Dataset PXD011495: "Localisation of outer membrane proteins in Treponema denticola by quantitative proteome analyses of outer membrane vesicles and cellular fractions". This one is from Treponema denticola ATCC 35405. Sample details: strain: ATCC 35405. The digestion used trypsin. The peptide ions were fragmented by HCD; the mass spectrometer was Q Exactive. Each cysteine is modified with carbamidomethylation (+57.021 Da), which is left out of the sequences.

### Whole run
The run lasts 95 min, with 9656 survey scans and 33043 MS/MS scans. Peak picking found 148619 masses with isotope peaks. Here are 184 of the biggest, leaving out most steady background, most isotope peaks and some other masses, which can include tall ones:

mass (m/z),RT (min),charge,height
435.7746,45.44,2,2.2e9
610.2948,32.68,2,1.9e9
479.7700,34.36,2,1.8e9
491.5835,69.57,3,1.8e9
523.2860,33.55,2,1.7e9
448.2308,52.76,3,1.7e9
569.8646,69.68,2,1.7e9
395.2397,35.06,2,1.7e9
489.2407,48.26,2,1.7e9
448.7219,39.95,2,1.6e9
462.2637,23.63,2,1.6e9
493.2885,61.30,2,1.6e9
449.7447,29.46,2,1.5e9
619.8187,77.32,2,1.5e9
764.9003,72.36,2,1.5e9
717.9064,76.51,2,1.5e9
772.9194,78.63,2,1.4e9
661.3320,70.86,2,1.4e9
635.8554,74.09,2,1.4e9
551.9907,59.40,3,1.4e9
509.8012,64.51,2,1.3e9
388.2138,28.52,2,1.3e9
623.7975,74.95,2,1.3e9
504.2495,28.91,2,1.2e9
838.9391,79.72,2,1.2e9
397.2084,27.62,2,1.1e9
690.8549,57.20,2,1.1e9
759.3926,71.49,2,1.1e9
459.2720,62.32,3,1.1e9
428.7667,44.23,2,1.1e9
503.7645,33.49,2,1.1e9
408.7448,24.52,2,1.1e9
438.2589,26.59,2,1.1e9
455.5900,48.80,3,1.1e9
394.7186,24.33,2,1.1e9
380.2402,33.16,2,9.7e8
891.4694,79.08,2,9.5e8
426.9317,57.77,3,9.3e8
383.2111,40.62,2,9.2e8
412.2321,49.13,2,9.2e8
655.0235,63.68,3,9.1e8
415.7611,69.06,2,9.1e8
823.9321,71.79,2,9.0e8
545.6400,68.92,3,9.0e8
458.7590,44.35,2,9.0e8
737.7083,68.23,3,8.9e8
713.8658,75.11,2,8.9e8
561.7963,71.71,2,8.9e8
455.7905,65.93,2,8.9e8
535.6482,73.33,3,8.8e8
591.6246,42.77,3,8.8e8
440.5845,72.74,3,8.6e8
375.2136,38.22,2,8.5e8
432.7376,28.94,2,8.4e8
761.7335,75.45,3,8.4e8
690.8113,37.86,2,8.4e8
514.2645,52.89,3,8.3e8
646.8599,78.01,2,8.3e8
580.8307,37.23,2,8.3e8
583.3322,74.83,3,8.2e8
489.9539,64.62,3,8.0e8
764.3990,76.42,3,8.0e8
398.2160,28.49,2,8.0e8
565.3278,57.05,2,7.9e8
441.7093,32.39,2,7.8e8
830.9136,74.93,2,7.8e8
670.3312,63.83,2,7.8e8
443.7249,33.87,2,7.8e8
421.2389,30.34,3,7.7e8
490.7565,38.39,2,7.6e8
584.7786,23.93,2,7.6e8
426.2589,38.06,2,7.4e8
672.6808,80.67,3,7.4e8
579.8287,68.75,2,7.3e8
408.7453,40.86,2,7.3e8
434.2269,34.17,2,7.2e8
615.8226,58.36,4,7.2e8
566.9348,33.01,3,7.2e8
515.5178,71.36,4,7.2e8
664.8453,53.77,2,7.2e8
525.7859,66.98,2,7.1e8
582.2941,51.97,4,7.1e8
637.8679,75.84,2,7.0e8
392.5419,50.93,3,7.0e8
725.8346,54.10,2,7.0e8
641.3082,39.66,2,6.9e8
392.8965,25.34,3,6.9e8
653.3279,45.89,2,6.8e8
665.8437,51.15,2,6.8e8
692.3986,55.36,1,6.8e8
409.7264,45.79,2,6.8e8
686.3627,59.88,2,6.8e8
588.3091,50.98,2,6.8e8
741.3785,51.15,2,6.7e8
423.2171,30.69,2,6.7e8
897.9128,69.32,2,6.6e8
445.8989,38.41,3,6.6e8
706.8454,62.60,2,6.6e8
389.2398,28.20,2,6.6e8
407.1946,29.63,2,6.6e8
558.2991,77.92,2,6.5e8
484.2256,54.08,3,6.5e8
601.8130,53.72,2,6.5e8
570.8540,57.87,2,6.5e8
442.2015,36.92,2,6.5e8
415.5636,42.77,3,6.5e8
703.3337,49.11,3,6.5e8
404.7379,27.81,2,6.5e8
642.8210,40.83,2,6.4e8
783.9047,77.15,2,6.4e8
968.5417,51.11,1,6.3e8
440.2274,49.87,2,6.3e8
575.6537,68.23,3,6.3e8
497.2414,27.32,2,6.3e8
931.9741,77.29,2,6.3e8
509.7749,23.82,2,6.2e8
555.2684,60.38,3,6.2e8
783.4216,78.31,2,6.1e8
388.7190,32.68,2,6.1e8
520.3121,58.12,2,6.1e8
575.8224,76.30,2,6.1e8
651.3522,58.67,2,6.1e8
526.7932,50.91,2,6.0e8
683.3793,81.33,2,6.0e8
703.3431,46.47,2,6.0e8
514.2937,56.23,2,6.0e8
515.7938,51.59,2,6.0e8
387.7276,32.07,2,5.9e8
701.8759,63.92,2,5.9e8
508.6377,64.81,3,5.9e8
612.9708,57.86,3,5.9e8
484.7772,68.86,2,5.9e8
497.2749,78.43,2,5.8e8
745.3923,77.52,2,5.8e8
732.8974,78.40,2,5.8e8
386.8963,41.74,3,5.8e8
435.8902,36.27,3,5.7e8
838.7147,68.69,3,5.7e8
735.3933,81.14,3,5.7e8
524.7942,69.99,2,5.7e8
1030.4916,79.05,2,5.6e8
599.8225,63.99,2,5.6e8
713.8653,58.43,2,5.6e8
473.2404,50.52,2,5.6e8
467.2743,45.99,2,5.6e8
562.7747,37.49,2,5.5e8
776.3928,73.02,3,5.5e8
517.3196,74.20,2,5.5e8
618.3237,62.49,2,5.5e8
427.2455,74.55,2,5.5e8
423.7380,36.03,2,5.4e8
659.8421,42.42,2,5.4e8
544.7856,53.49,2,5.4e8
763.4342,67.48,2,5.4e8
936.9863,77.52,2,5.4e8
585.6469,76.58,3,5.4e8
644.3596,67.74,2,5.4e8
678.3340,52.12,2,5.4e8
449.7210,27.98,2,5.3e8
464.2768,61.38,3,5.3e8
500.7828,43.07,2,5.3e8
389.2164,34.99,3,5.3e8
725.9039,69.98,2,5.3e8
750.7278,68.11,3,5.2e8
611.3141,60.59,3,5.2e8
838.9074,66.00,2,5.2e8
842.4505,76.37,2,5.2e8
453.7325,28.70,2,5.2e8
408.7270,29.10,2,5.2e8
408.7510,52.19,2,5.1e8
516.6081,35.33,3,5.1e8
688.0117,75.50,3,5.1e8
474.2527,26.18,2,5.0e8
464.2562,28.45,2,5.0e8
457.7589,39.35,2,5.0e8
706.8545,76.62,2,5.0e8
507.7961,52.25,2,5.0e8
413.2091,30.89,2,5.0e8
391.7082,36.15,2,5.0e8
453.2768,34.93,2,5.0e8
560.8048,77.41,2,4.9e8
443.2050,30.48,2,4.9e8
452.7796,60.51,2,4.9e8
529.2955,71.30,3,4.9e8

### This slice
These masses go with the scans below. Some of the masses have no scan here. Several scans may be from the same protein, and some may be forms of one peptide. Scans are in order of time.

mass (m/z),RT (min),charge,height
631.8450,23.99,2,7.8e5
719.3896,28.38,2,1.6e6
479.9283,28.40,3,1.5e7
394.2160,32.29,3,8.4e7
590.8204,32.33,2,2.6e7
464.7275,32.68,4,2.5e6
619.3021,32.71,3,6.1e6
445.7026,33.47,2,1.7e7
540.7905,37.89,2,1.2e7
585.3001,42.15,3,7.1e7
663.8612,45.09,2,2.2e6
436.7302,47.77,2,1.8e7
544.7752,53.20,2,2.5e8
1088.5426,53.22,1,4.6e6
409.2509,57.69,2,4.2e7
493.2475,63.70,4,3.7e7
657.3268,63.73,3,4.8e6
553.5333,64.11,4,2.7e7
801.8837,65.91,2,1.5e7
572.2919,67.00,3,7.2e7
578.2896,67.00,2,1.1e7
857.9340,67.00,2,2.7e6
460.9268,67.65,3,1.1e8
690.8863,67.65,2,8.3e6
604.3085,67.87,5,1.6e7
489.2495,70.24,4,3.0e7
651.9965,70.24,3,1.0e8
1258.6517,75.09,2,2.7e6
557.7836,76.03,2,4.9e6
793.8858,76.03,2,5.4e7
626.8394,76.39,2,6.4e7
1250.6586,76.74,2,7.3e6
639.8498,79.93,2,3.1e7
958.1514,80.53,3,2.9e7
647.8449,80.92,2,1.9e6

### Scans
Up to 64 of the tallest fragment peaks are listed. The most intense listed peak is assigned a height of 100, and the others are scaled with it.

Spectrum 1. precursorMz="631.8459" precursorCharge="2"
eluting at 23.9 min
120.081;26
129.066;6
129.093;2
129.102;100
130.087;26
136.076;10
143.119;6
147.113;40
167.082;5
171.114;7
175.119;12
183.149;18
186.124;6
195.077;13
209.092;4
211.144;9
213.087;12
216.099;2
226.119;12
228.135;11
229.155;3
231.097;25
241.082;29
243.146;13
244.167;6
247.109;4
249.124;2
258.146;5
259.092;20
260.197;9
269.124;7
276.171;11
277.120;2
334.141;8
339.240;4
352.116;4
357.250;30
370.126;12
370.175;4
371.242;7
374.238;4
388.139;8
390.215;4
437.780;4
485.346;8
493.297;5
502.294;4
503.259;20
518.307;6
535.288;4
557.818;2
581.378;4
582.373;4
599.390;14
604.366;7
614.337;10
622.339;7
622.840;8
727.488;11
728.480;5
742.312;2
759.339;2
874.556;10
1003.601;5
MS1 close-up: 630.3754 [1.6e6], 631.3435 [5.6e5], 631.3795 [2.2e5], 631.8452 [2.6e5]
Assignments: 147.113 y1 +K, 260.197 y2 +I, 357.250 y3 +P, 485.346 y4 +K, 599.390 y5 +N, 727.488 y6 +K, 874.556 y7 +F, 437.780 y7(2+), 1003.601 y8 +E, 502.294 y8(2+), 259.092 b2 +EE, 388.139 b3 +E, 129.102 y1-18, 130.087 y1-17, 339.240 y3-18, 582.373 y5-17, 493.297 y8-18(2+), 557.818 y9-18(2+), 241.082 b2-18, 370.126 b3-18, 759.339 b6-18, 231.097 a2, 622.339 precursor-18(2+), 622.840 precursor-17(2+), 183.149 int(PI-28), 211.144 int(PI), 243.146 int(KN), 249.124 int(EF-28), 276.171 int(FK), 277.120 int(EF), 371.242 int(KNK), 390.215 int(FKN), 518.307 int(FKNK), 120.081 Imm-F
Assignment: EEEFKNKPIK with an M+1 precursor
Confidence: confident, 99%
Also possible: n/a
Source protein: Tryptophanase (tnaA, Q73R41)

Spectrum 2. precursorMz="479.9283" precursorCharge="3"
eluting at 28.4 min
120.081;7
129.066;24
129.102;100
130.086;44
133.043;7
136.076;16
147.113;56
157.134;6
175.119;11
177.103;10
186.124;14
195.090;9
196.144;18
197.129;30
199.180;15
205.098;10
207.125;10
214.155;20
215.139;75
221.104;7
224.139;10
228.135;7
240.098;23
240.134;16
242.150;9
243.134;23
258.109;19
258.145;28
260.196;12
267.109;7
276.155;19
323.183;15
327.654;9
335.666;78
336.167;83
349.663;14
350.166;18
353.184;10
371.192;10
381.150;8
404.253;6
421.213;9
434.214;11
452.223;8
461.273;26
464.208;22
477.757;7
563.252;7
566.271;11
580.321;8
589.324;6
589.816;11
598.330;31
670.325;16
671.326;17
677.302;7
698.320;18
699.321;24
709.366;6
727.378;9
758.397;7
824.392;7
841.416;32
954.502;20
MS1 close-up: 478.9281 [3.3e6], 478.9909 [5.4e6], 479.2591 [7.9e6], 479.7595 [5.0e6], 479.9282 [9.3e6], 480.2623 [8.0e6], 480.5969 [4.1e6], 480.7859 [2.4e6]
Assignments: 147.113 y1 +K, 276.155 y2 +E, 404.253 y3 +K, 461.273 y4 +G, 598.330 y5 +H, 727.378 y6 +E, 841.416 y7 +N, 421.213 y7(2+), 954.502 y8 +I, 477.757 y8(2+), 243.134 b2 +LE, 371.192 b3 +Q, 129.102 y1-18, 130.086 y1-17, 258.145 y2-18, 580.321 y5-18, 709.366 y6-18, 824.392 y7-17, 589.324 y10-18(2+), 589.816 y10-17(2+), 353.184 b3-18, 215.139 a2, 323.183 int(HGK), 381.150 int(NEH), 452.223 int(EHGK)
Assignment: LEQLINEHGKEK
Confidence: confident, 99%
Also possible: n/a
Source protein: Tryptophanase (tnaA, Q73R41)

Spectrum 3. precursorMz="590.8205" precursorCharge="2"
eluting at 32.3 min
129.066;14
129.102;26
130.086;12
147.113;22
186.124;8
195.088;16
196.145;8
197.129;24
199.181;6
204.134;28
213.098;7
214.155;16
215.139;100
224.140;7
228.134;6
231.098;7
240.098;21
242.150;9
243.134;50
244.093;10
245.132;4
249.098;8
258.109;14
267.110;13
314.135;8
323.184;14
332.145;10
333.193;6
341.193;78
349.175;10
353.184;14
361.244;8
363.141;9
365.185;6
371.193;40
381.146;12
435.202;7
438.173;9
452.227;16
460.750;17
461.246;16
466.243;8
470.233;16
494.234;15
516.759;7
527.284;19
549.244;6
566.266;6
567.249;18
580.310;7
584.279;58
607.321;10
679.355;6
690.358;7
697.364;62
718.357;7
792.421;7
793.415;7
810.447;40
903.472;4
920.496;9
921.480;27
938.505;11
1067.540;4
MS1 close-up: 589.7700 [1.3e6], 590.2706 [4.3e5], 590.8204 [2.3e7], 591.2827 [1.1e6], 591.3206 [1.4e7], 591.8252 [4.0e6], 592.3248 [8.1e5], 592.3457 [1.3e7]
Compared with scan 2, the neutral mass is about 257.14 Da lighter. Recurring here: scan 2's b2, b3 and y1. Shifted by that mass: that scan's y4 to 204.134 (y2 here), y5 to 341.193 (y3 here), y6 to 470.233 (y4 here), y7 to 584.279 (y5 here), y8 to 697.364 (y6 here).
Assignments: 147.113 y1 +K, 204.134 y2 +G, 341.193 y3 +H, 470.233 y4 +E, 584.279 y5 +N, 697.364 y6 +I, 810.447 y7 +L, 938.505 y8 +Q, 1067.540 y9 +E, 243.134 b2 +LE, 371.193 b3 +Q, 129.102 y1-18, 130.086 y1-17, 186.124 y2-18, 323.184 y3-18, 452.227 y4-18, 566.266 y5-18, 567.249 y5-17, 679.355 y6-18, 793.415 y7-17, 920.496 y8-18, 921.480 y8-17, 460.750 y8-18(2+), 461.246 y8-17(2+), 353.184 b3-18, 215.139 a2, 195.088 int(HG), 214.155 int(QL-28), 228.134 int(IN), 240.098 int(EQ-18), 242.150 int(QL), 244.093 int(NE), 249.098 int(EH-18), 258.109 int(EQ), 267.110 int(EH), 438.173 int(NEHG), 494.234 int(INEH)
Assignment: LEQLINEHGK
Confidence: confident, 99%
Also possible: n/a
Source protein: Tryptophanase (tnaA, Q73R41)

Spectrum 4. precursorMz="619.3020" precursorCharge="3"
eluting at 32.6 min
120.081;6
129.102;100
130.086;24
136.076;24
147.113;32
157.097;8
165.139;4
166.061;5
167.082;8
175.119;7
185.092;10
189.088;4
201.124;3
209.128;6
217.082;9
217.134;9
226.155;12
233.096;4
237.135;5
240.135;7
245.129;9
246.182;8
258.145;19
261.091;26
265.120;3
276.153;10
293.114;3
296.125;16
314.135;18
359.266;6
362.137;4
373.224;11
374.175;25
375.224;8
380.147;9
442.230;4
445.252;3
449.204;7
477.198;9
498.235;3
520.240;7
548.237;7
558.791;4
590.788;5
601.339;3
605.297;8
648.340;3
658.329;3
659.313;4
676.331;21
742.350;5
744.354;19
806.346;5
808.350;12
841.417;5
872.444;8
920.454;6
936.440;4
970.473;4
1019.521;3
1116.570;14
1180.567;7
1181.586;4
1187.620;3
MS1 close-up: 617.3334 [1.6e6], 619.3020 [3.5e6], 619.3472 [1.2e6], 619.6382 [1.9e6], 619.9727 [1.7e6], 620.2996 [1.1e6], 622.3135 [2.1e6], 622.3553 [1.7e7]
Assignments: 147.113 y1 +K, 276.153 y2 +E, 375.224 y3 +V, 808.350 y7, 936.440 y8 +K, 1180.567 y10 +PF, 590.788 y10(2+), 226.155 b2 +KP, 157.097 b3(2+) +S, 442.230 b4 +E, 605.297 b5 +Y, 676.331 b6 +A, 920.454 b8 +PF, 129.102 y1-18, 130.086 y1-17, 258.145 y2-18, 744.354 y7-64, 872.444 y8-64, 1019.521 y9-64, 1116.570 y10-64, 558.791 y10-64(2+), 209.128 b2-17, 648.340 a6, 296.125 int(PSE-18), 314.135 int(PSE), 362.137 int(M[Oxidation]DV), 373.224 int(PFK), 380.147 int(SEY), 477.198 int(PSEY), 548.237 int(PSEYA), 120.081 Imm-F, 136.076 Imm-Y
Assignment: KPSEYAPFKGNM[Oxidation]DVEK
Confidence: confident, 99%
Also possible: n/a
Source protein: Tryptophanase (tnaA, Q73R41)

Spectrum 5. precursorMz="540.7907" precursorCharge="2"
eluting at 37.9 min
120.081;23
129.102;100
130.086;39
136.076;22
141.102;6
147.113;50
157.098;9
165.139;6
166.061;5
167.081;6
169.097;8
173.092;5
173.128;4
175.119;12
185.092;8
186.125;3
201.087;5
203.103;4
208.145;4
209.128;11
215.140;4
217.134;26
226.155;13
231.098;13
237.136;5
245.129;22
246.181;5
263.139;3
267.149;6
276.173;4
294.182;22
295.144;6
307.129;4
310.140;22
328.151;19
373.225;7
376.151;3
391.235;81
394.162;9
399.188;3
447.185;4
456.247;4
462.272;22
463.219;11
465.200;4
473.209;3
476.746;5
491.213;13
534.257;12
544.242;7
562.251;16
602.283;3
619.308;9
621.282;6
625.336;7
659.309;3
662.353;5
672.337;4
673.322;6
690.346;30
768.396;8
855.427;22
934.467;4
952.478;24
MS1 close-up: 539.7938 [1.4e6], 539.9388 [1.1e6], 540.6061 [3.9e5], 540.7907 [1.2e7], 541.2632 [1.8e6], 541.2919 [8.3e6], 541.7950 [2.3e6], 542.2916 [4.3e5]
Assignments: 147.113 y1 +K, 294.182 y2 +F, 391.235 y3 +P, 462.272 y4 +A, 625.336 y5 +Y, 768.396 y6 +E[Methyl], 855.427 y7 +S, 952.478 y8 +P, 476.746 y8(2+), 226.155 b2 +KP, 456.247 b4 +SE[Methyl], 619.308 b5 +Y, 690.346 b6 +A, 934.467 b8 +PF, 129.102 y1-18, 130.086 y1-17, 276.173 y2-18, 373.225 y3-18, 208.145 b2-18, 209.128 b2-17, 602.283 b5-17, 672.337 b6-18, 673.322 b6-17, 662.353 a6, 141.102 int(AP-28), 157.098 int(PS-28), 167.081 int(PS-18), 169.097 int(AP), 185.092 int(PS), 203.103 int(SE[Methyl]-28), 217.134 int(PF-28), 231.098 int(SE[Methyl]), 245.129 int(PF), 307.129 int(E[Methyl]Y), 310.140 int(PSE[Methyl]-18), 328.151 int(PSE[Methyl]), 376.151 int(SE[Methyl]Y-18), 394.162 int(SE[Methyl]Y), 465.200 int(SE[Methyl]YA), 491.213 int(PSE[Methyl]Y), 562.251 int(PSE[Methyl]YA), 659.309 int(PSE[Methyl]YAP), 120.081 Imm-F, 136.076 Imm-Y
Assignment: KPSE[Methyl]YAPFK
Confidence: probable, 90%
Also possible: n/a
Source protein: Tryptophanase (tnaA, Q73R41)

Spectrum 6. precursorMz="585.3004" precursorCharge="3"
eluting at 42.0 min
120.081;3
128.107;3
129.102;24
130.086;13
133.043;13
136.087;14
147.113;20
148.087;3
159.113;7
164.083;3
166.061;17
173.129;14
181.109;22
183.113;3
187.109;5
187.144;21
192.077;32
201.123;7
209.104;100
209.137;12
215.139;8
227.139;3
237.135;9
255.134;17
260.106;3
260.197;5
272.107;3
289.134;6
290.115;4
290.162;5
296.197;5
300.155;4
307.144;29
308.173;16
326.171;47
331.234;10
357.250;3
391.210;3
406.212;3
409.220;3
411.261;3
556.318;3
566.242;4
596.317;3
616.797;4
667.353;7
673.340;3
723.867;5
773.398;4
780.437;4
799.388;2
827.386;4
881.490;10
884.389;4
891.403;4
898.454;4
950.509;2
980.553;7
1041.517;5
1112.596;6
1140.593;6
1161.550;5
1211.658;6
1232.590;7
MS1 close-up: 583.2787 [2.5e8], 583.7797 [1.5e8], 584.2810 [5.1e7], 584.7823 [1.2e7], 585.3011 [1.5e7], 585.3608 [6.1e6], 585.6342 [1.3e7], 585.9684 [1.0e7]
Assignments: 147.113 y1 +K, 307.144 y2 +C, 406.212 y3 +V, 566.242 y4 +C, 891.403 y7 +PLD, 1161.550 y10 +GGR, 1232.590 y11 +A, 616.797 y11(2+), 673.340 y12(2+) +L, 723.867 y13(2+) +T, 773.398 y14(2+) +V, 209.104 b2 +AH, 308.173 b3 +V, 409.220 b4 +T, 129.102 y1-18, 130.086 y1-17, 289.134 y2-18, 290.115 y2-17, 290.162 b3-18, 391.210 b4-18, 181.109 a2, 173.129 int(VT-28), 183.113 int(VT-18), 187.144 int(TL-28), 201.123 int(VT), 215.139 int(TL), 237.135 int(HV), 260.106 int(CV), 326.171 int(PLD), 133.043 Imm-C(cam)
Assignment: AHVTLAGGRPLDCVCK
Confidence: confident, 99%
Also possible: n/a
Source protein: Tryptophanase (tnaA, Q73R41)

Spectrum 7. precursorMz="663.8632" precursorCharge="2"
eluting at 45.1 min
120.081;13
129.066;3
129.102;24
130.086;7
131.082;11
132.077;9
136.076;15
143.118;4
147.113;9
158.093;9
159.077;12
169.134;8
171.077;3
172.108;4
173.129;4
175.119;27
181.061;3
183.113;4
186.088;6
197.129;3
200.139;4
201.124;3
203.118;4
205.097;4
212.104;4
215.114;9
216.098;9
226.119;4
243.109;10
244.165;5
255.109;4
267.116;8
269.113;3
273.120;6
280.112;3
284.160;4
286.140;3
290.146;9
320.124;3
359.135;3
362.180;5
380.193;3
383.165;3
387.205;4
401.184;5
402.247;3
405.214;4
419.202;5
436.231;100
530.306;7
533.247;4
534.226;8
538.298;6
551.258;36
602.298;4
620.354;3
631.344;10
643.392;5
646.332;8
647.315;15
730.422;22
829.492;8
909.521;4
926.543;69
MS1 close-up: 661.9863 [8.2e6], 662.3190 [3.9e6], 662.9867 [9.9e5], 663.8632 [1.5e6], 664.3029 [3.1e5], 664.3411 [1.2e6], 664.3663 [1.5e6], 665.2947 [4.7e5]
Assignments: 175.119 y1 +R, 402.247 y3 +NI, 530.306 y4 +Q, 643.392 y5 +I, 730.422 y6 +S, 829.492 y7 +V, 926.543 y8 +P, 159.077 b2 +SA, 216.098 b3 +G, 273.120 b4 +G, 158.093 y1-17, 909.521 y8-17, 255.109 b4-18, 383.165 b5-18, 131.082 a2, 186.088 int(AGG), 243.109 int(GGQ), 284.160 int(PVS)
Assignment: SAGGQPVSIQNIR
Confidence: confident, 99%
Also possible: n/a
Source protein: Tryptophanase (tnaA, Q73R41)

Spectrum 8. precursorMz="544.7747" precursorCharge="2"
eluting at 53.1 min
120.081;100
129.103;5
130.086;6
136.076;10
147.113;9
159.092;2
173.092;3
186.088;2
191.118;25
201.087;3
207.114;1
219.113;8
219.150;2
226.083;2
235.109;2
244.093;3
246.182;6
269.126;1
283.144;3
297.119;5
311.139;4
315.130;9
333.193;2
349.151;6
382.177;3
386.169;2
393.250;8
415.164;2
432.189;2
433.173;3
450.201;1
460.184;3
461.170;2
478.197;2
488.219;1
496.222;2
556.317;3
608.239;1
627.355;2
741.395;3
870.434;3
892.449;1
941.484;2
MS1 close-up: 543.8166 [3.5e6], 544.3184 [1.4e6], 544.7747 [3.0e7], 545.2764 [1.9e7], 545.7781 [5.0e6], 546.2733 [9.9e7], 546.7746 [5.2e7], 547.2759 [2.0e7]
Assignments: 147.113 y1 +K, 246.182 y2 +V, 393.250 y3 +F, 556.317 y4 +Y, 627.355 y5 +A, 741.395 y6 +N, 870.434 y7 +E, 219.113 b2 +FA, 129.103 y1-18, 130.086 y1-17, 191.118 a2, 173.092 int(AE-28), 186.088 int(NA), 201.087 int(AE), 207.114 int(AY-28), 226.083 int(EN-18), 235.109 int(AY), 244.093 int(EN), 283.144 int(YF-28), 297.119 int(AEN-18), 311.139 int(YF), 315.130 int(AEN), 349.151 int(NAY), 382.177 int(AYF), 386.169 int(AENA), 478.197 int(ENAY), 496.222 int(NAYF), 120.081 Imm-F, 136.076 Imm-Y
Assignment: FAENAYFVK
Confidence: confident, 99%
Also possible: n/a
Source protein: Tryptophanase (tnaA, Q73R41)

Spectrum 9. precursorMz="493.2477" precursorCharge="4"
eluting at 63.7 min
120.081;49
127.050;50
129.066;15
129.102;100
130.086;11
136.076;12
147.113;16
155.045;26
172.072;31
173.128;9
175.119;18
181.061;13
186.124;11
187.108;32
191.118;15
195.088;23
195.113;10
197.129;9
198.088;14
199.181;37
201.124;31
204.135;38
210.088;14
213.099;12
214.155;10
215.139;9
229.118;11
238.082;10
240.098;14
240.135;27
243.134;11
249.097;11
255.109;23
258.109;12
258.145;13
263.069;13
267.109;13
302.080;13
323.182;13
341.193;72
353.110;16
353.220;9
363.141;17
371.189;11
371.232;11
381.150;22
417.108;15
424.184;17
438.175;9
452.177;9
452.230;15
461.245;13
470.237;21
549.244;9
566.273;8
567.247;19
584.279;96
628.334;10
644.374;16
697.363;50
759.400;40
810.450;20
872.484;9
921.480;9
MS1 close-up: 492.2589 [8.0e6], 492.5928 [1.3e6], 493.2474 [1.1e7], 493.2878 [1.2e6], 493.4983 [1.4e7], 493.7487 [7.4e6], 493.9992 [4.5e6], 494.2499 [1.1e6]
Compared with scan 3, the neutral mass is about 789.34 Da heavier. Recurring here: scan 3's y1, y2, y3, y4, y5, y6 and y7.
Assignments: 147.113 y1 +K, 204.135 y2 +G, 341.193 y3 +H, 470.237 y4 +E, 584.279 y5 +N, 697.363 y6 +I, 810.450 y7 +L, 172.072 b2 +GN, 129.102 y1-18, 130.086 y1-17, 186.124 y2-18, 187.108 y2-17, 323.182 y3-18, 452.230 y4-18, 566.273 y5-18, 567.247 y5-17, 921.480 y8-17, 461.245 y8-17(2+), 155.045 b2-17, 255.109 b3-64, 302.080 b3-17, 417.108 b4-17, 353.220 int(EKL-18), 363.141 int(NEH-18), 371.232 int(EKL), 381.150 int(NEH), 438.175 int(NEHG)
Assignment: GNM[Oxidation]DVEKLEQLINEHGK
Confidence: confident, 99%
Also possible: n/a
Source protein: Tryptophanase (tnaA, Q73R41)

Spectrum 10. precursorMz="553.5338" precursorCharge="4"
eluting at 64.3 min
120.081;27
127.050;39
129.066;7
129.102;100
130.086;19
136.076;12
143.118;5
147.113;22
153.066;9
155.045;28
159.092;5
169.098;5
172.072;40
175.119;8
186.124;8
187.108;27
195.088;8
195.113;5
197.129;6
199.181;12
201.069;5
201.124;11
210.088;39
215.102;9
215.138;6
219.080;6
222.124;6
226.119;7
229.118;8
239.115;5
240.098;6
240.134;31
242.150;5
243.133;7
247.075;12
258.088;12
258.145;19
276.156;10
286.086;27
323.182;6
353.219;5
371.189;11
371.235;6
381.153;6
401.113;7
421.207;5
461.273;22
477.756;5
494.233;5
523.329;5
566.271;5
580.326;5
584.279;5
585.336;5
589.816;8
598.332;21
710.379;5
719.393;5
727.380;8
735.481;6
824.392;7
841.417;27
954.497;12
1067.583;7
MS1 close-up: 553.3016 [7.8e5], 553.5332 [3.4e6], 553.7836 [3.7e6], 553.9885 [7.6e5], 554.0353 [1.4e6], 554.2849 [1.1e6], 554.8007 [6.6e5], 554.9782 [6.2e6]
Relative to scan 2, the neutral mass is about 773.34 Da heavier. Recurring here: scan 2's y2, y4, y5, y6, y7, y7(2+), y8 and y8(2+).
Assignments: 147.113 y1 +K, 276.156 y2 +E, 461.273 y4 +GK, 598.332 y5 +H, 727.380 y6 +E, 243.133 y6(3+), 841.417 y7 +N, 421.207 y7(2+), 954.497 y8 +I, 477.756 y8(2+), 1067.583 y9 +L, 719.393 y12(2+) +LEQ, 172.072 b2 +GN, 584.279 b15(3+), 129.102 y1-18, 130.086 y1-17, 258.145 y2-18, 580.326 y5-18, 824.392 y7-17, 589.816 y10-17(2+), 710.379 y12-18(2+), 155.045 b2-17, 286.086 b3-17, 401.113 b4-17, 323.182 int(HGK), 381.153 int(NEH), 494.233 int(INEH)
Assignment: GNMDVEKLEQLINEHGKEK
Confidence: confident, 99%
Also possible: n/a
Source protein: Tryptophanase (tnaA, Q73R41)

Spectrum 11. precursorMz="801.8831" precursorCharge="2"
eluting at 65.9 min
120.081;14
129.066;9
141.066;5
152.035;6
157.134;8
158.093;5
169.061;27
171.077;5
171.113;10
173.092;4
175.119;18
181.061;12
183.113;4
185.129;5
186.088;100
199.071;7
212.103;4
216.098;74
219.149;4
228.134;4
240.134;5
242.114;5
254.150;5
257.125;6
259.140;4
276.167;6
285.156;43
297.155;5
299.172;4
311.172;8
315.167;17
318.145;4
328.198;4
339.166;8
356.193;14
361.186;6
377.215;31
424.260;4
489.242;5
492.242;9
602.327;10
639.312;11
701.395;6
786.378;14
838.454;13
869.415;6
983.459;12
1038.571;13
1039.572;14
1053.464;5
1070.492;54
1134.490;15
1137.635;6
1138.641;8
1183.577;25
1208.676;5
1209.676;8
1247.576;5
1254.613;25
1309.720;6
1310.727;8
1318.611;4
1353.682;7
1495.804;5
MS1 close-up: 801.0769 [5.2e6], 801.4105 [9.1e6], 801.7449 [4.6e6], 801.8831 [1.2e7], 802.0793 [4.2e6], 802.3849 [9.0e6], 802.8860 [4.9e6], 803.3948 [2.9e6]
Assignments: 175.119 y1 +R, 276.167 y2 +T, 377.215 y3 +T, 492.242 y4 +D, 639.312 y5 +F, 786.378 y6 +F, 1134.490 y9 +SNM[Oxidation], 1247.576 y10 +I, 1318.611 y11 +A, 186.088 b2 +GQ, 285.156 b3 +V, 356.193 b4 +A, 259.140 y2-17, 869.415 y7-64, 983.459 y8-64, 1070.492 y9-64, 1183.577 y10-64, 1254.613 y11-64, 1353.682 y12-64, 169.061 b2-17, 339.166 b4-17, 158.093 a2, 328.198 a4, 157.134 int(AI-28), 171.113 int(VA), 185.129 int(AI), 228.134 int(QV), 297.155 int(ISN-18), 299.172 int(QVA), 315.167 int(ISN), 120.081 Imm-F
Assignment: GQVAISNM[Oxidation]FFDTTR
Confidence: confident, 99%
Also possible: n/a
Source protein: Tryptophanase (tnaA, Q73R41)

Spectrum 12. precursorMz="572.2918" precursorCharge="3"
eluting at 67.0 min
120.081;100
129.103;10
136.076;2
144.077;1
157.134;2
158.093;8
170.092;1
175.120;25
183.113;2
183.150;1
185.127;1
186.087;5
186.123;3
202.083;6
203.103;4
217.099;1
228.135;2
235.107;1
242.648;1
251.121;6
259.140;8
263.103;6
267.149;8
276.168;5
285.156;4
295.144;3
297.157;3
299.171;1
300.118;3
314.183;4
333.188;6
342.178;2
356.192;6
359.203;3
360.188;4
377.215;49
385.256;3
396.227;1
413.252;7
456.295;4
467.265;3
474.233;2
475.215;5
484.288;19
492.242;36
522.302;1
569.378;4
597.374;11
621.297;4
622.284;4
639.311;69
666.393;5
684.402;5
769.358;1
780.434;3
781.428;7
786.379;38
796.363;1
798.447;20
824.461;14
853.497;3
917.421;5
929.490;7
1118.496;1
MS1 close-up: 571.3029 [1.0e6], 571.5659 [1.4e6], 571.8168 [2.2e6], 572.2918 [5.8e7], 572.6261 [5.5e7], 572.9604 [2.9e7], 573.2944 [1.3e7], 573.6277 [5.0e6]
Against scan 11, this peptide measures about 112.10 Da heavier. The peaks in common include that scan's y1, y2, y3, y4, y5 and y6.
Assignments: 175.120 y1 +R, 276.168 y2 +T, 377.215 y3 +T, 492.242 y4 +D, 639.311 y5 +F, 786.379 y6 +F, 917.421 y7 +M, 1118.496 y9 +SN, 186.123 b2 +KG, 314.183 b3 +Q, 413.252 b4 +V, 484.288 b5 +A, 242.648 b5(2+), 597.374 b6 +I, 684.402 b7 +S, 798.447 b8 +N, 929.490 b9 +M, 158.093 y1-17, 259.140 y2-17, 359.203 y3-18, 360.188 y3-17, 474.233 y4-18, 475.215 y4-17, 621.297 y5-18, 622.284 y5-17, 769.358 y6-17, 297.157 b3-17, 396.227 b4-17, 467.265 b5-17, 666.393 b7-18, 780.434 b8-18, 781.428 b8-17, 385.256 a4, 456.295 a5, 569.378 a6, 157.134 int(AI-28), 185.127 int(AI), 186.087 int(GQ), 202.083 int(SN), 203.103 int(TT), 228.135 int(QV), 235.107 int(FD-28), 263.103 int(FD), 267.149 int(FF-28), 285.156 int(GQV), 295.144 int(FF), 299.171 int(QVA), 356.192 int(GQVA), 120.081 Imm-F
Assignment: KGQVAISNMFFDTTR
Confidence: confident, 99%
Also possible: n/a
Source protein: Tryptophanase (tnaA, Q73R41)

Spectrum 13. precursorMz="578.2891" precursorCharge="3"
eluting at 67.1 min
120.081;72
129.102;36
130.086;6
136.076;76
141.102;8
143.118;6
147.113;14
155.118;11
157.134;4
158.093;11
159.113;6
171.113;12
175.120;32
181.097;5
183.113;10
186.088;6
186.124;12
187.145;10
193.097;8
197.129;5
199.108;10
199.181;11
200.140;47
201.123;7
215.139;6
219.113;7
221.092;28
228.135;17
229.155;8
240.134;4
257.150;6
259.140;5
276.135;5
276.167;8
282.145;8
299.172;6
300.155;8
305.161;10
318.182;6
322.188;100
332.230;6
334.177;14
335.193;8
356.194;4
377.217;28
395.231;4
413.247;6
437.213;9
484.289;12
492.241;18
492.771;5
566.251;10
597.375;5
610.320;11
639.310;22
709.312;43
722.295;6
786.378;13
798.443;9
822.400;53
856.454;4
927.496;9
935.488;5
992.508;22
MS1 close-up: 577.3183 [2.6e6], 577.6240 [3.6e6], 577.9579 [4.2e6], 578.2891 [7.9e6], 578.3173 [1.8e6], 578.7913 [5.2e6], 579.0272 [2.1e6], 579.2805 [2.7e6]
Assignments: 175.120 y1 +R, 276.167 y2 +T, 377.217 y3 +T, 492.241 y4 +D, 639.310 y5 +F, 786.378 y6 +F, 186.124 b2 +KG, 413.247 b4 +QV, 484.289 b5 +A, 597.375 b6 +I, 798.443 b8 +SN, 158.093 y1-17, 259.140 y2-17, 299.172 int(QVA), 356.194 int(GQVA), 120.081 Imm-F
Assignment: KGQVAISNM[Oxidation]FFDTTR with an M+2 precursor
Confidence: probable, 85%
Also possible: n/a
Source protein: Tryptophanase (tnaA, Q73R41)

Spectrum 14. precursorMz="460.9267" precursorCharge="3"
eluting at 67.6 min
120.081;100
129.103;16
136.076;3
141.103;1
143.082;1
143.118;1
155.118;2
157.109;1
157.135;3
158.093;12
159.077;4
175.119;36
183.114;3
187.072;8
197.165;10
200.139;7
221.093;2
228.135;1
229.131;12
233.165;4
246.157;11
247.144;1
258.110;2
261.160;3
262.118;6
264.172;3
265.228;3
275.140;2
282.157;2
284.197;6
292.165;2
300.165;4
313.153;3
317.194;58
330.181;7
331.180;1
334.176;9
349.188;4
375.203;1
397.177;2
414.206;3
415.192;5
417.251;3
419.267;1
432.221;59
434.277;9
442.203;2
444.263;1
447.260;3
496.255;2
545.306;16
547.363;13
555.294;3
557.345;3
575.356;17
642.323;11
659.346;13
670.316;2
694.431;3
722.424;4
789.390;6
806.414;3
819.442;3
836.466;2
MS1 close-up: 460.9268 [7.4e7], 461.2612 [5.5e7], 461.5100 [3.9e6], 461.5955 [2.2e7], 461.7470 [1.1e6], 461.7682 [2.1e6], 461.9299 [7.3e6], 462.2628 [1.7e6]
Assignments: 175.119 y1 +R, 246.157 y2 +A, 317.194 y3 +A, 432.221 y4 +D, 545.306 y5 +I, 659.346 y6 +N, 330.181 y6(2+), 806.414 y7 +F, 292.165 b2 +KY, 349.188 b3 +G, 575.356 b5 +IL, 722.424 b6 +F, 836.466 b7 +N, 157.109 y1-18, 158.093 y1-17, 229.131 y2-17, 300.165 y3-17, 414.206 y4-18, 415.192 y4-17, 642.323 y6-17, 789.390 y7-17, 275.140 b2-17, 331.180 b3-18, 444.263 b4-18, 557.345 b5-18, 819.442 b7-17, 264.172 a2, 547.363 a5, 694.431 a6, 143.082 int(AA), 159.077 int(DA-28), 187.072 int(DA), 200.139 int(NI-28), 221.093 int(YG), 228.135 int(NI), 233.165 int(LF-28), 258.110 int(DAA), 261.160 int(LF), 262.118 int(FN), 284.197 int(GIL), 334.176 int(YGI), 375.203 int(LFN), 447.260 int(YGIL), 120.081 Imm-F, 136.076 Imm-Y
Assignment: KYGILFNIDAAR
Confidence: confident, 99%
Also possible: n/a
Source protein: Tryptophanase (tnaA, Q73R41)

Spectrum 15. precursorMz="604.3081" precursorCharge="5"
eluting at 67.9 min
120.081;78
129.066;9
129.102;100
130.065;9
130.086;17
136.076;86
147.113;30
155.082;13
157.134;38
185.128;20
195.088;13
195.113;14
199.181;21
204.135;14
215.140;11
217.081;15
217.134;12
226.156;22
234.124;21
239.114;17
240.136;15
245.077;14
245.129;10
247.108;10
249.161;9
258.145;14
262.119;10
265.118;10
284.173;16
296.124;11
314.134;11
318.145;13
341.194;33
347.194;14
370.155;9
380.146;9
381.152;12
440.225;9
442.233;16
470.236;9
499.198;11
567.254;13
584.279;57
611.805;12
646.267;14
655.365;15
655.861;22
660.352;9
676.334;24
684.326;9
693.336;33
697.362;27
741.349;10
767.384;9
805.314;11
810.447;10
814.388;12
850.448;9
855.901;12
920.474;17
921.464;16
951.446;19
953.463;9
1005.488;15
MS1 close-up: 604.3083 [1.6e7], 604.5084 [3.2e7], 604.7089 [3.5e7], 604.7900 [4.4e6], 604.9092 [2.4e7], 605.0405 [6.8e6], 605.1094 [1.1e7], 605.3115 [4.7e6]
Against scan 9, this peptide measures about 1047.54 Da heavier. The peaks in common include scan 9's y1, y2, y3, y4, y5, y6 and y7.
Assignments: 147.113 y1 +K, 204.135 y2 +G, 341.194 y3 +H, 470.236 y4 +E, 584.279 y5 +N, 697.362 y6 +I, 810.447 y7 +L, 226.156 b2 +KP, 442.233 b4 +SE, 676.334 b6 +YA, 741.349 b13(2+), 129.102 y1-18, 130.086 y1-17, 567.254 y5-17, 296.124 int(PSE-18), 314.134 int(PSE), 380.146 int(SEY), 381.152 int(NEH), 120.081 Imm-F, 136.076 Imm-Y
Assignment: KPSEYAPFKGNM[Oxidation]DVEKLEQLINEHGK
Confidence: probable, 90%
Also possible: n/a
Source protein: Tryptophanase (tnaA, Q73R41)

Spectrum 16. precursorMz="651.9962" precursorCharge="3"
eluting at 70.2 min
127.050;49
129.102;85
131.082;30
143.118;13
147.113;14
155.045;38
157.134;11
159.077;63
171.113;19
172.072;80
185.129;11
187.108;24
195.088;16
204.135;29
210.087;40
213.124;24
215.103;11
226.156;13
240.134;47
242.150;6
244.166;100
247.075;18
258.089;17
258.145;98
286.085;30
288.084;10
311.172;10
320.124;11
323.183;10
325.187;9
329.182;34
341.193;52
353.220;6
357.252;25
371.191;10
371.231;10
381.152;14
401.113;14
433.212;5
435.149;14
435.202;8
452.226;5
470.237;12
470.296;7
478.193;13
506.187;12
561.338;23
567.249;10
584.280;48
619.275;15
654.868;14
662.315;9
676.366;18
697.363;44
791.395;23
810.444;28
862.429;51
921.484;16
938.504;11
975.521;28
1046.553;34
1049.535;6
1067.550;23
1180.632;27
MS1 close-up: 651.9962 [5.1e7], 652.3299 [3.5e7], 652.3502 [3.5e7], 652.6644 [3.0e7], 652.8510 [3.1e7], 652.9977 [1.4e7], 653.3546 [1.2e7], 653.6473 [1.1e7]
Relative to scan 9, this peptide measures about 15.99 Da lighter. The peaks in common include that scan's b2, y1, y2, y3, y4, y5, y6 and y7.
Assignments: 147.113 y1 +K, 204.135 y2 +G, 341.193 y3 +H, 470.237 y4 +E, 584.280 y5 +N, 697.363 y6 +I, 810.444 y7 +L, 938.504 y8 +Q, 1067.550 y9 +E, 1180.632 y10 +L, 654.868 y11(2+) +K, 172.072 b2 +GN, 129.102 y1-18, 187.108 y2-17, 323.183 y3-18, 452.226 y4-18, 567.249 y5-17, 921.484 y8-17, 1049.535 y9-18, 155.045 b2-17, 286.085 b3-17, 401.113 b4-17, 353.220 int(EKL-18), 371.191 int(LEQ), 371.231 int(EKL), 381.152 int(NEH), 470.296 int(VEKL)
Assignment: GNMDVEKLEQLINEHGK
Confidence: confident, 99%
Also possible: n/a
Source protein: Tryptophanase (tnaA, Q73R41)
Probably mixed in: SAVALADDGFLPK (2+), giving 159.077 b2, 244.166 y2, 258.145 b3, 329.182 b4, 357.252 y3, 561.338 y5, 676.366 y6, 791.395 y7, 862.429 y8, 975.521 y9, 1046.553 y10

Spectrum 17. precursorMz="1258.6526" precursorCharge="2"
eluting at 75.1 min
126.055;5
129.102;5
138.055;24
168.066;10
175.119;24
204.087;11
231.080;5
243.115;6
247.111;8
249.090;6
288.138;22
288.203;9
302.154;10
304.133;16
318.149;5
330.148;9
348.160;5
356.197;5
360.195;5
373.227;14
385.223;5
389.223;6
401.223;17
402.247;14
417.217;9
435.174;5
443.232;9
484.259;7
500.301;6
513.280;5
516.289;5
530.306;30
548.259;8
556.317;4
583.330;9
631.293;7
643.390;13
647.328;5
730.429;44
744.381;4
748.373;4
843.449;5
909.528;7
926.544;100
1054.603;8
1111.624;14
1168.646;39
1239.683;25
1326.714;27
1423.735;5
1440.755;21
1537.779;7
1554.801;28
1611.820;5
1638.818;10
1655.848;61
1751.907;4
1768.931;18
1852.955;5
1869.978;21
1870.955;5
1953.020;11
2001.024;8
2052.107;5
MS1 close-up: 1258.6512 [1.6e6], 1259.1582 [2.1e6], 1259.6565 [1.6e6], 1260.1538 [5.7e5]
Relative to scan 7, the neutral mass is about 1189.58 Da heavier. Recurring here: scan 7's y1, y3, y4, y5, y6 and y8.
Assignments: 175.119 y1 +R, 288.203 y2 +I, 402.247 y3 +N, 530.306 y4 +Q, 643.390 y5 +I, 730.429 y6 +S, 926.544 y8 +PV, 1054.603 y9 +Q, 1111.624 y10 +G, 1168.646 y11 +G, 1239.683 y12 +A, 1326.714 y13 +S, 1440.755 y14 +N, 1554.801 y15 +N, 1655.848 y16 +T, 1768.931 y17 +I, 1869.978 y18 +T, 2001.024 y19 +M, 304.133 b3 +VGM[Oxidation], 417.217 b4 +I, 516.289 b5 +V, 647.328 b6 +M, 748.373 b7 +T, 385.223 y3-17, 513.280 y4-17, 1423.735 y14-17, 1537.779 y15-17, 1638.818 y16-17, 1751.907 y17-17, 1852.955 y18-17, 583.330 b6-64, 843.449 b8-18, 129.102 a2, 389.223 a4, 318.149 int(GM[Oxidation]I), 360.195 int(M[Oxidation]IV)
Assignment: VGM[Oxidation]IVMTITNNSAGGQPVSIQNIR
Confidence: probable, 90%
Also possible: VGMIVM[Oxidation]TITNNSAGGQPVSIQNIR - unlikely, 5%
Positional isomers that this scan does not fully resolve.
Source protein: Tryptophanase (tnaA, Q73R41)

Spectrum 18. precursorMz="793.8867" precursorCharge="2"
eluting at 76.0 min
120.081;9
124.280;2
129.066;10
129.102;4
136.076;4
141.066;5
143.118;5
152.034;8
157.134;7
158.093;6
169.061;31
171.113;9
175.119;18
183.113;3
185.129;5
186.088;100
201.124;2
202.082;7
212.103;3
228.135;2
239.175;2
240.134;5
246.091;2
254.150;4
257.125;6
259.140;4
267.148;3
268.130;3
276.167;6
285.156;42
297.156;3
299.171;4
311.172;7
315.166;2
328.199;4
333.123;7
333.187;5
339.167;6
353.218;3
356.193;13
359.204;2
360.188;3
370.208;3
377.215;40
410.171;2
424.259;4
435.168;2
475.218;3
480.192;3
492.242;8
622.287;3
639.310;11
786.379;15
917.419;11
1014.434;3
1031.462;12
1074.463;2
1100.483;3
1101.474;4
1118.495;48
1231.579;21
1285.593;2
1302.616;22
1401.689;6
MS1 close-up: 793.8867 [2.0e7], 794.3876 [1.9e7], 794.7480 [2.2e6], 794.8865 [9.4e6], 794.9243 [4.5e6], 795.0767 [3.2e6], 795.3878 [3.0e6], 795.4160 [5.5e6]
Against scan 11, this peptide measures about 15.99 Da lighter. Shared peaks include that scan's b3, b4, y1, y2, y3, y4, y5 and y6. Moved by the same mass: that scan's y9 to 1118.495, y10 to 1231.579, y11 to 1302.616.
Assignments: 175.119 y1 +R, 276.167 y2 +T, 377.215 y3 +T, 492.242 y4 +D, 639.310 y5 +F, 786.379 y6 +F, 917.419 y7 +M, 1031.462 y8 +N, 1118.495 y9 +S, 1231.579 y10 +I, 1302.616 y11 +A, 1401.689 y12 +V, 186.088 b2 +GQ, 285.156 b3 +V, 356.193 b4 +A, 259.140 y2-17, 359.204 y3-18, 360.188 y3-17, 475.218 y4-17, 622.287 y5-17, 1014.434 y8-17, 1100.483 y9-18, 1101.474 y9-17, 1285.593 y11-17, 169.061 b2-17, 267.148 b3-18, 268.130 b3-17, 339.167 b4-17, 158.093 a2, 328.199 a4, 143.118 int(VA-28), 157.134 int(AI-28), 171.113 int(VA), 183.113 int(IS-18), 185.129 int(AI), 201.124 int(IS), 202.082 int(SN), 228.135 int(QV), 246.091 int(NM), 297.156 int(ISN-18), 299.171 int(QVA), 315.166 int(ISN), 333.123 int(SNM), 410.171 int(FFD), 480.192 int(SNMF), 120.081 Imm-F
Assignment: GQVAISNMFFDTTR
Confidence: confident, 99%
Also possible: n/a
Source protein: Tryptophanase (tnaA, Q73R41)

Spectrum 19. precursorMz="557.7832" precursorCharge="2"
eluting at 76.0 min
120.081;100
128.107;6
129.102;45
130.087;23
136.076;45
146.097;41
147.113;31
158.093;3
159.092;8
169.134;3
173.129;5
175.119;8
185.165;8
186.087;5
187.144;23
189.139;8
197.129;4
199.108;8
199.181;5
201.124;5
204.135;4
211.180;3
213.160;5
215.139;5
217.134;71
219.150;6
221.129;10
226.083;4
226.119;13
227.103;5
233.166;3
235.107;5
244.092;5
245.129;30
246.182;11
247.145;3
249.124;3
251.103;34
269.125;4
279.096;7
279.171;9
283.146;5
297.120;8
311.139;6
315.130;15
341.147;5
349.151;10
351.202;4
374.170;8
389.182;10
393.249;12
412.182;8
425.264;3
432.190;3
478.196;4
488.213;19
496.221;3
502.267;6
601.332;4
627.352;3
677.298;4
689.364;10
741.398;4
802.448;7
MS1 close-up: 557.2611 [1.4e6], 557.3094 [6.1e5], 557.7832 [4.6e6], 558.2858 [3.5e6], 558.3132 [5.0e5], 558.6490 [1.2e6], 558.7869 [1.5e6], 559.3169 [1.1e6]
Relative to scan 8, this peptide measures about 26.02 Da heavier. Recurring here: scan 8's y1, y2, y3, y5 and y6. Shifted by that mass: scan 8's b2 to 245.129.
Assignments: 147.113 y1 +K, 246.182 y2 +V, 393.249 y3 +F, 627.352 y5 +AY, 741.398 y6 +N, 245.129 b2 +[Delta:H(2)C(2)]-FA, 374.170 b3 +E, 488.213 b4 +N, 129.102 y1-18, 130.087 y1-17, 146.097 a1, 217.134 a2, 158.093 int(NA-28), 186.087 int(NA), 219.150 int(FV-28), 226.083 int(EN-18), 235.107 int(AY), 244.092 int(EN), 247.145 int(FV), 283.146 int(YF-28), 297.120 int(AEN-18), 311.139 int(YF), 315.130 int(AEN), 349.151 int(NAY), 478.196 int(ENAY), 496.221 int(NAYF), 120.081 Imm-F, 136.076 Imm-Y
Assignment: [Delta:H(2)C(2)]-FAENAYFVK
Confidence: probable, 90%
Also possible: n/a
Source protein: Tryptophanase (tnaA, Q73R41)

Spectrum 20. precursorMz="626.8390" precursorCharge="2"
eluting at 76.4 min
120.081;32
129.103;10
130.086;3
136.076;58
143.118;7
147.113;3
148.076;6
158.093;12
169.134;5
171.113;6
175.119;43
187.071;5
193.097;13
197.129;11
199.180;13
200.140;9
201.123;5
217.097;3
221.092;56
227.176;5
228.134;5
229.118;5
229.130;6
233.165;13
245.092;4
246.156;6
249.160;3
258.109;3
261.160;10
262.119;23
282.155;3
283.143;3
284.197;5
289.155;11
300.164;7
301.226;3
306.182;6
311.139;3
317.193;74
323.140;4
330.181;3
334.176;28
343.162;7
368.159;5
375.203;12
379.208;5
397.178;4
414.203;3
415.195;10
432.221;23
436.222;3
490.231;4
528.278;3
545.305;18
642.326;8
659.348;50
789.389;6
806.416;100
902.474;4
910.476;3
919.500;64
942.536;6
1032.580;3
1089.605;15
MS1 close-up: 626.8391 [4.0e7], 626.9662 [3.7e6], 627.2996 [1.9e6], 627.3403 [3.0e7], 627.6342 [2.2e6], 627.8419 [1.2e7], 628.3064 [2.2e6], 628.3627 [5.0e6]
Against scan 14, the neutral mass is about 128.09 Da lighter. Shared peaks include scan 14's y1, y2, y3, y4, y5, y6, y6(2+) and y7. Moved by the same mass: scan 14's b3 to 221.092 (b2 here).
Assignments: 175.119 y1 +R, 246.156 y2 +A, 317.193 y3 +A, 432.221 y4 +D, 545.305 y5 +I, 659.348 y6 +N, 330.181 y6(2+), 806.416 y7 +F, 919.500 y8 +L, 1032.580 y9 +I, 1089.605 y10 +G, 221.092 b2 +YG, 334.176 b3 +I, 158.093 y1-17, 229.130 y2-17, 300.164 y3-17, 415.195 y4-17, 528.278 y5-17, 642.326 y6-17, 789.389 y7-17, 902.474 y8-17, 193.097 a2, 306.182 a3, 143.118 int(GI-28), 171.113 int(GI), 187.071 int(DA), 199.180 int(IL-28), 200.140 int(NI-28), 201.123 int(ID-28), 227.176 int(IL), 228.134 int(NI), 229.118 int(ID), 233.165 int(LF-28), 258.109 int(DAA), 261.160 int(LF), 262.119 int(FN), 284.197 int(GIL), 343.162 int(NID), 375.203 int(LFN), 490.231 int(FNID), 120.081 Imm-F, 136.076 Imm-Y
Assignment: YGILFNIDAAR
Confidence: confident, 99%
Also possible: n/a
Source protein: Tryptophanase (tnaA, Q73R41)

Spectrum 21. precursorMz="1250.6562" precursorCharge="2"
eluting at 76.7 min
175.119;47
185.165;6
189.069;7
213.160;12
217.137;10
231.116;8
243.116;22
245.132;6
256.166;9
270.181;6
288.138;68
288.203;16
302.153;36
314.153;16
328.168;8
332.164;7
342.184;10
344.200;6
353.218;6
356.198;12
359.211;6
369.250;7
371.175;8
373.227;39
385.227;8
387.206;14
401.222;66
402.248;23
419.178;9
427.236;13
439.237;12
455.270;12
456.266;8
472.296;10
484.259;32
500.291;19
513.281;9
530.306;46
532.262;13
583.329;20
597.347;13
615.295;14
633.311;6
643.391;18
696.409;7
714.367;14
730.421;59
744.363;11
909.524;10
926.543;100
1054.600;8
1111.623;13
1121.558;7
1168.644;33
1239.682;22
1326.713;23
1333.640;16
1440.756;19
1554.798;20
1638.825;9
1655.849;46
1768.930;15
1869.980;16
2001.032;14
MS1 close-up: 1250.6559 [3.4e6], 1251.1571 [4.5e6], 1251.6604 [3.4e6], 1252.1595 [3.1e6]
Compared with scan 17, the neutral mass is about 15.99 Da lighter. Recurring here: scan 17's y12, y13, y14, y15, y16, y17, y18 and y19. Shifted by that mass: that scan's b3 to 288.138, b4 to 401.222, b5 to 500.291.
Assignments: 175.119 y1 +R, 288.203 y2 +I, 402.248 y3 +N, 530.306 y4 +Q, 643.391 y5 +I, 730.421 y6 +S, 926.543 y8 +PV, 1054.600 y9 +Q, 1111.623 y10 +G, 1168.644 y11 +G, 1239.682 y12 +A, 1326.713 y13 +S, 1440.756 y14 +N, 1554.798 y15 +N, 1655.849 y16 +T, 1768.930 y17 +I, 1869.980 y18 +T, 2001.032 y19 +M, 288.138 b3 +VGM, 401.222 b4 +I, 500.291 b5 +V, 513.281 y4-17, 909.524 y8-17, 1638.825 y16-17, 714.367 b7-18, 373.227 a4, 472.296 a5, 185.165 int(IV-28), 189.069 int(GM), 213.160 int(IV), 217.137 int(MI-28), 231.116 int(VM), 245.132 int(MI), 302.153 int(GMI), 314.153 int(VMT-18), 332.164 int(VMT), 344.200 int(MIV)
Assignment: VGMIVMTITNNSAGGQPVSIQNIR
Confidence: confident, 99%
Also possible: n/a
Source protein: Tryptophanase (tnaA, Q73R41)

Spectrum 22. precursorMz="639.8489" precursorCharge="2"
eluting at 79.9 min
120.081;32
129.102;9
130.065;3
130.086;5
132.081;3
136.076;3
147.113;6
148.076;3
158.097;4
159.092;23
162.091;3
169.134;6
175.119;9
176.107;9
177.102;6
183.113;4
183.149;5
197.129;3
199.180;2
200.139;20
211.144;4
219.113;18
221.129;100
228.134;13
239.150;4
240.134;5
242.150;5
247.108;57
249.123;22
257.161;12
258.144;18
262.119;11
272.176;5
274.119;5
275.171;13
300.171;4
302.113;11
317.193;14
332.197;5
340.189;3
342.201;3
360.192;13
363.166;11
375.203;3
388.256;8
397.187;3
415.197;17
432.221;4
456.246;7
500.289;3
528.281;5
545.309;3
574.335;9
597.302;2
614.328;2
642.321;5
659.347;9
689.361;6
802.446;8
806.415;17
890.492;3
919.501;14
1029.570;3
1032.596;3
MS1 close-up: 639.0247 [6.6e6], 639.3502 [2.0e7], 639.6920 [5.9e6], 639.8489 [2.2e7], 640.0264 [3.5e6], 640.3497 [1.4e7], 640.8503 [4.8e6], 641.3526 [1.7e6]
Relative to scan 20, the neutral mass is about 26.02 Da heavier. Recurring here: that scan's y1, y3, y4, y5, y6, y7 and y8. Moved by the same mass: scan 20's b2 to 247.108, b3 to 360.192.
Assignments: 175.119 y1 +R, 317.193 y3 +AA, 432.221 y4 +D, 545.309 y5 +I, 659.347 y6 +N, 806.415 y7 +F, 919.501 y8 +L, 247.108 b2 +[Delta:H(2)C(2)]-YG, 360.192 b3 +I, 300.171 y3-17, 415.197 y4-17, 528.281 y5-17, 642.321 y6-17, 162.091 a1, 219.113 a2, 332.197 a3, 375.203 int(LFN), 120.081 Imm-F, 136.076 Imm-Y
Assignment: [Delta:H(2)C(2)]-YGILFNIDAAR
Confidence: probable, 85%
Also possible: n/a
Source protein: Tryptophanase (tnaA, Q73R41)

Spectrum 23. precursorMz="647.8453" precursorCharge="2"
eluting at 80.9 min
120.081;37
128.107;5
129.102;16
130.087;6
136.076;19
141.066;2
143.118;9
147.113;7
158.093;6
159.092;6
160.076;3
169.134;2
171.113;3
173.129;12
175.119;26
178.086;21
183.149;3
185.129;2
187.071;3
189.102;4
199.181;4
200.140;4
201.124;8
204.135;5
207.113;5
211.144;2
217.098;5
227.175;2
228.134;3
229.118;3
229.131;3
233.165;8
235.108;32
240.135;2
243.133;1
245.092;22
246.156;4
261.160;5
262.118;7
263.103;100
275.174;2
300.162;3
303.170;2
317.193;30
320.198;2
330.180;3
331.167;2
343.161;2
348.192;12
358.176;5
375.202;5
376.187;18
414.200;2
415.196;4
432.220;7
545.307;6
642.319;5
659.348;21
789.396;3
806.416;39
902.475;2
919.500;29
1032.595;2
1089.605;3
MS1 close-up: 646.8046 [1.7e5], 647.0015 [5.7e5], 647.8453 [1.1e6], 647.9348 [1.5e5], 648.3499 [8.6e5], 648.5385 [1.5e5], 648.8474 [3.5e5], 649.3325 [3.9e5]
Against scan 20, the neutral mass is about 42.01 Da heavier. Recurring here: that scan's y3, y4, y5, y6, y6(2+), y7, y8 and y10. Shifted by that mass: that scan's b2 to 263.103, b3 to 376.187.
Assignments: 175.119 y1 +R, 246.156 y2 +A, 317.193 y3 +A, 432.220 y4 +D, 545.307 y5 +I, 659.348 y6 +N, 330.180 y6(2+), 806.416 y7 +F, 919.500 y8 +L, 1089.605 y10 +GI, 263.103 b2 +[Acetyl]-YG, 376.187 b3 +I, 158.093 y1-17, 229.131 y2-17, 415.196 y4-17, 642.319 y6-17, 789.396 y7-17, 902.475 y8-17, 245.092 b2-18, 358.176 b3-18, 178.086 a1, 235.108 a2, 348.192 a3, 143.118 int(GI-28), 171.113 int(GI), 187.071 int(DA), 199.181 int(IL-28), 200.140 int(NI-28), 201.124 int(ID-28), 227.175 int(IL), 228.134 int(NI), 229.118 int(ID), 233.165 int(LF-28), 261.160 int(LF), 262.118 int(FN), 343.161 int(NID), 375.202 int(LFN), 414.200 int(NIDA), 120.081 Imm-F, 136.076 Imm-Y
Assignment: [Acetyl]-YGILFNIDAAR
Confidence: probable, 85%
Also possible: n/a
Source protein: Tryptophanase (tnaA, Q73R41)

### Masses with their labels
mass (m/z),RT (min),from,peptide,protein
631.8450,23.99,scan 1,EEEFKNKPIK with an M+1 precursor,tnaA
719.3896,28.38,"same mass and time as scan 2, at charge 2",LEQLINEHGKEK,tnaA
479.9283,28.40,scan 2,LEQLINEHGKEK,tnaA
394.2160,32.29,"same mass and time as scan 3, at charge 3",LEQLINEHGK,tnaA
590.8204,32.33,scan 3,LEQLINEHGK,tnaA
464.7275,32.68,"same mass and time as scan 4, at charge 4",KPSEYAPFKGNM[Oxidation]DVEK,tnaA
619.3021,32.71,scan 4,KPSEYAPFKGNM[Oxidation]DVEK,tnaA
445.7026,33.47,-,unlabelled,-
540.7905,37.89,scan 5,KPSE[Methyl]YAPFK,tnaA
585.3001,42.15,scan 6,AHVTLAGGRPLDCVCK,tnaA
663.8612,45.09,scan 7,SAGGQPVSIQNIR,tnaA
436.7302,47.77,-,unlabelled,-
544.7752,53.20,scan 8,FAENAYFVK,tnaA
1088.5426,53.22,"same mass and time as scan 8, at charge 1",FAENAYFVK,tnaA
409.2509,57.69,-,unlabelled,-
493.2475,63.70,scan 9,GNM[Oxidation]DVEKLEQLINEHGK,tnaA
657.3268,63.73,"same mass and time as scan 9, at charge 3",GNM[Oxidation]DVEKLEQLINEHGK,tnaA
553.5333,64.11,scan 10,GNMDVEKLEQLINEHGKEK,tnaA
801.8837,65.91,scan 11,GQVAISNM[Oxidation]FFDTTR,tnaA
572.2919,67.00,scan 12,KGQVAISNMFFDTTR,tnaA
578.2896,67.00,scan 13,KGQVAISNM[Oxidation]FFDTTR with an M+2 precursor,tnaA
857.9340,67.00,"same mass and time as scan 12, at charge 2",KGQVAISNMFFDTTR,tnaA
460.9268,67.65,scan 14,KYGILFNIDAAR,tnaA
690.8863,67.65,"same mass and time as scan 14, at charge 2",KYGILFNIDAAR,tnaA
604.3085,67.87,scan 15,KPSEYAPFKGNM[Oxidation]DVEKLEQLINEHGK,tnaA
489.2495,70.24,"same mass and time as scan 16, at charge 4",GNMDVEKLEQLINEHGK,tnaA
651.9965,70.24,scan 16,GNMDVEKLEQLINEHGK,tnaA
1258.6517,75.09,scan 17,VGM[Oxidation]IVMTITNNSAGGQPVSIQNIR (site uncertain),tnaA
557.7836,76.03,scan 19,[Delta:H(2)C(2)]-FAENAYFVK,tnaA
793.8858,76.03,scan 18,GQVAISNMFFDTTR,tnaA
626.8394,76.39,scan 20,YGILFNIDAAR,tnaA
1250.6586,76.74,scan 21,VGMIVMTITNNSAGGQPVSIQNIR,tnaA
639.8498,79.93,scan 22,[Delta:H(2)C(2)]-YGILFNIDAAR,tnaA
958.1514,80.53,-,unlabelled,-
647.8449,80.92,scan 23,[Acetyl]-YGILFNIDAAR,tnaA

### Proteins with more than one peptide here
- Scans 1, 2, 3, 4, 5, 6, 7, 8, 9, 10, 11, 12, 13, 14, 15, 16, 17, 18, 19, 20, 21, 22 and 23: 16 peptides of Tryptophanase (tnaA, Q73R41). These scans cover residues 114-144, 148-199, 207-227 and 230-239 of its 459 residues.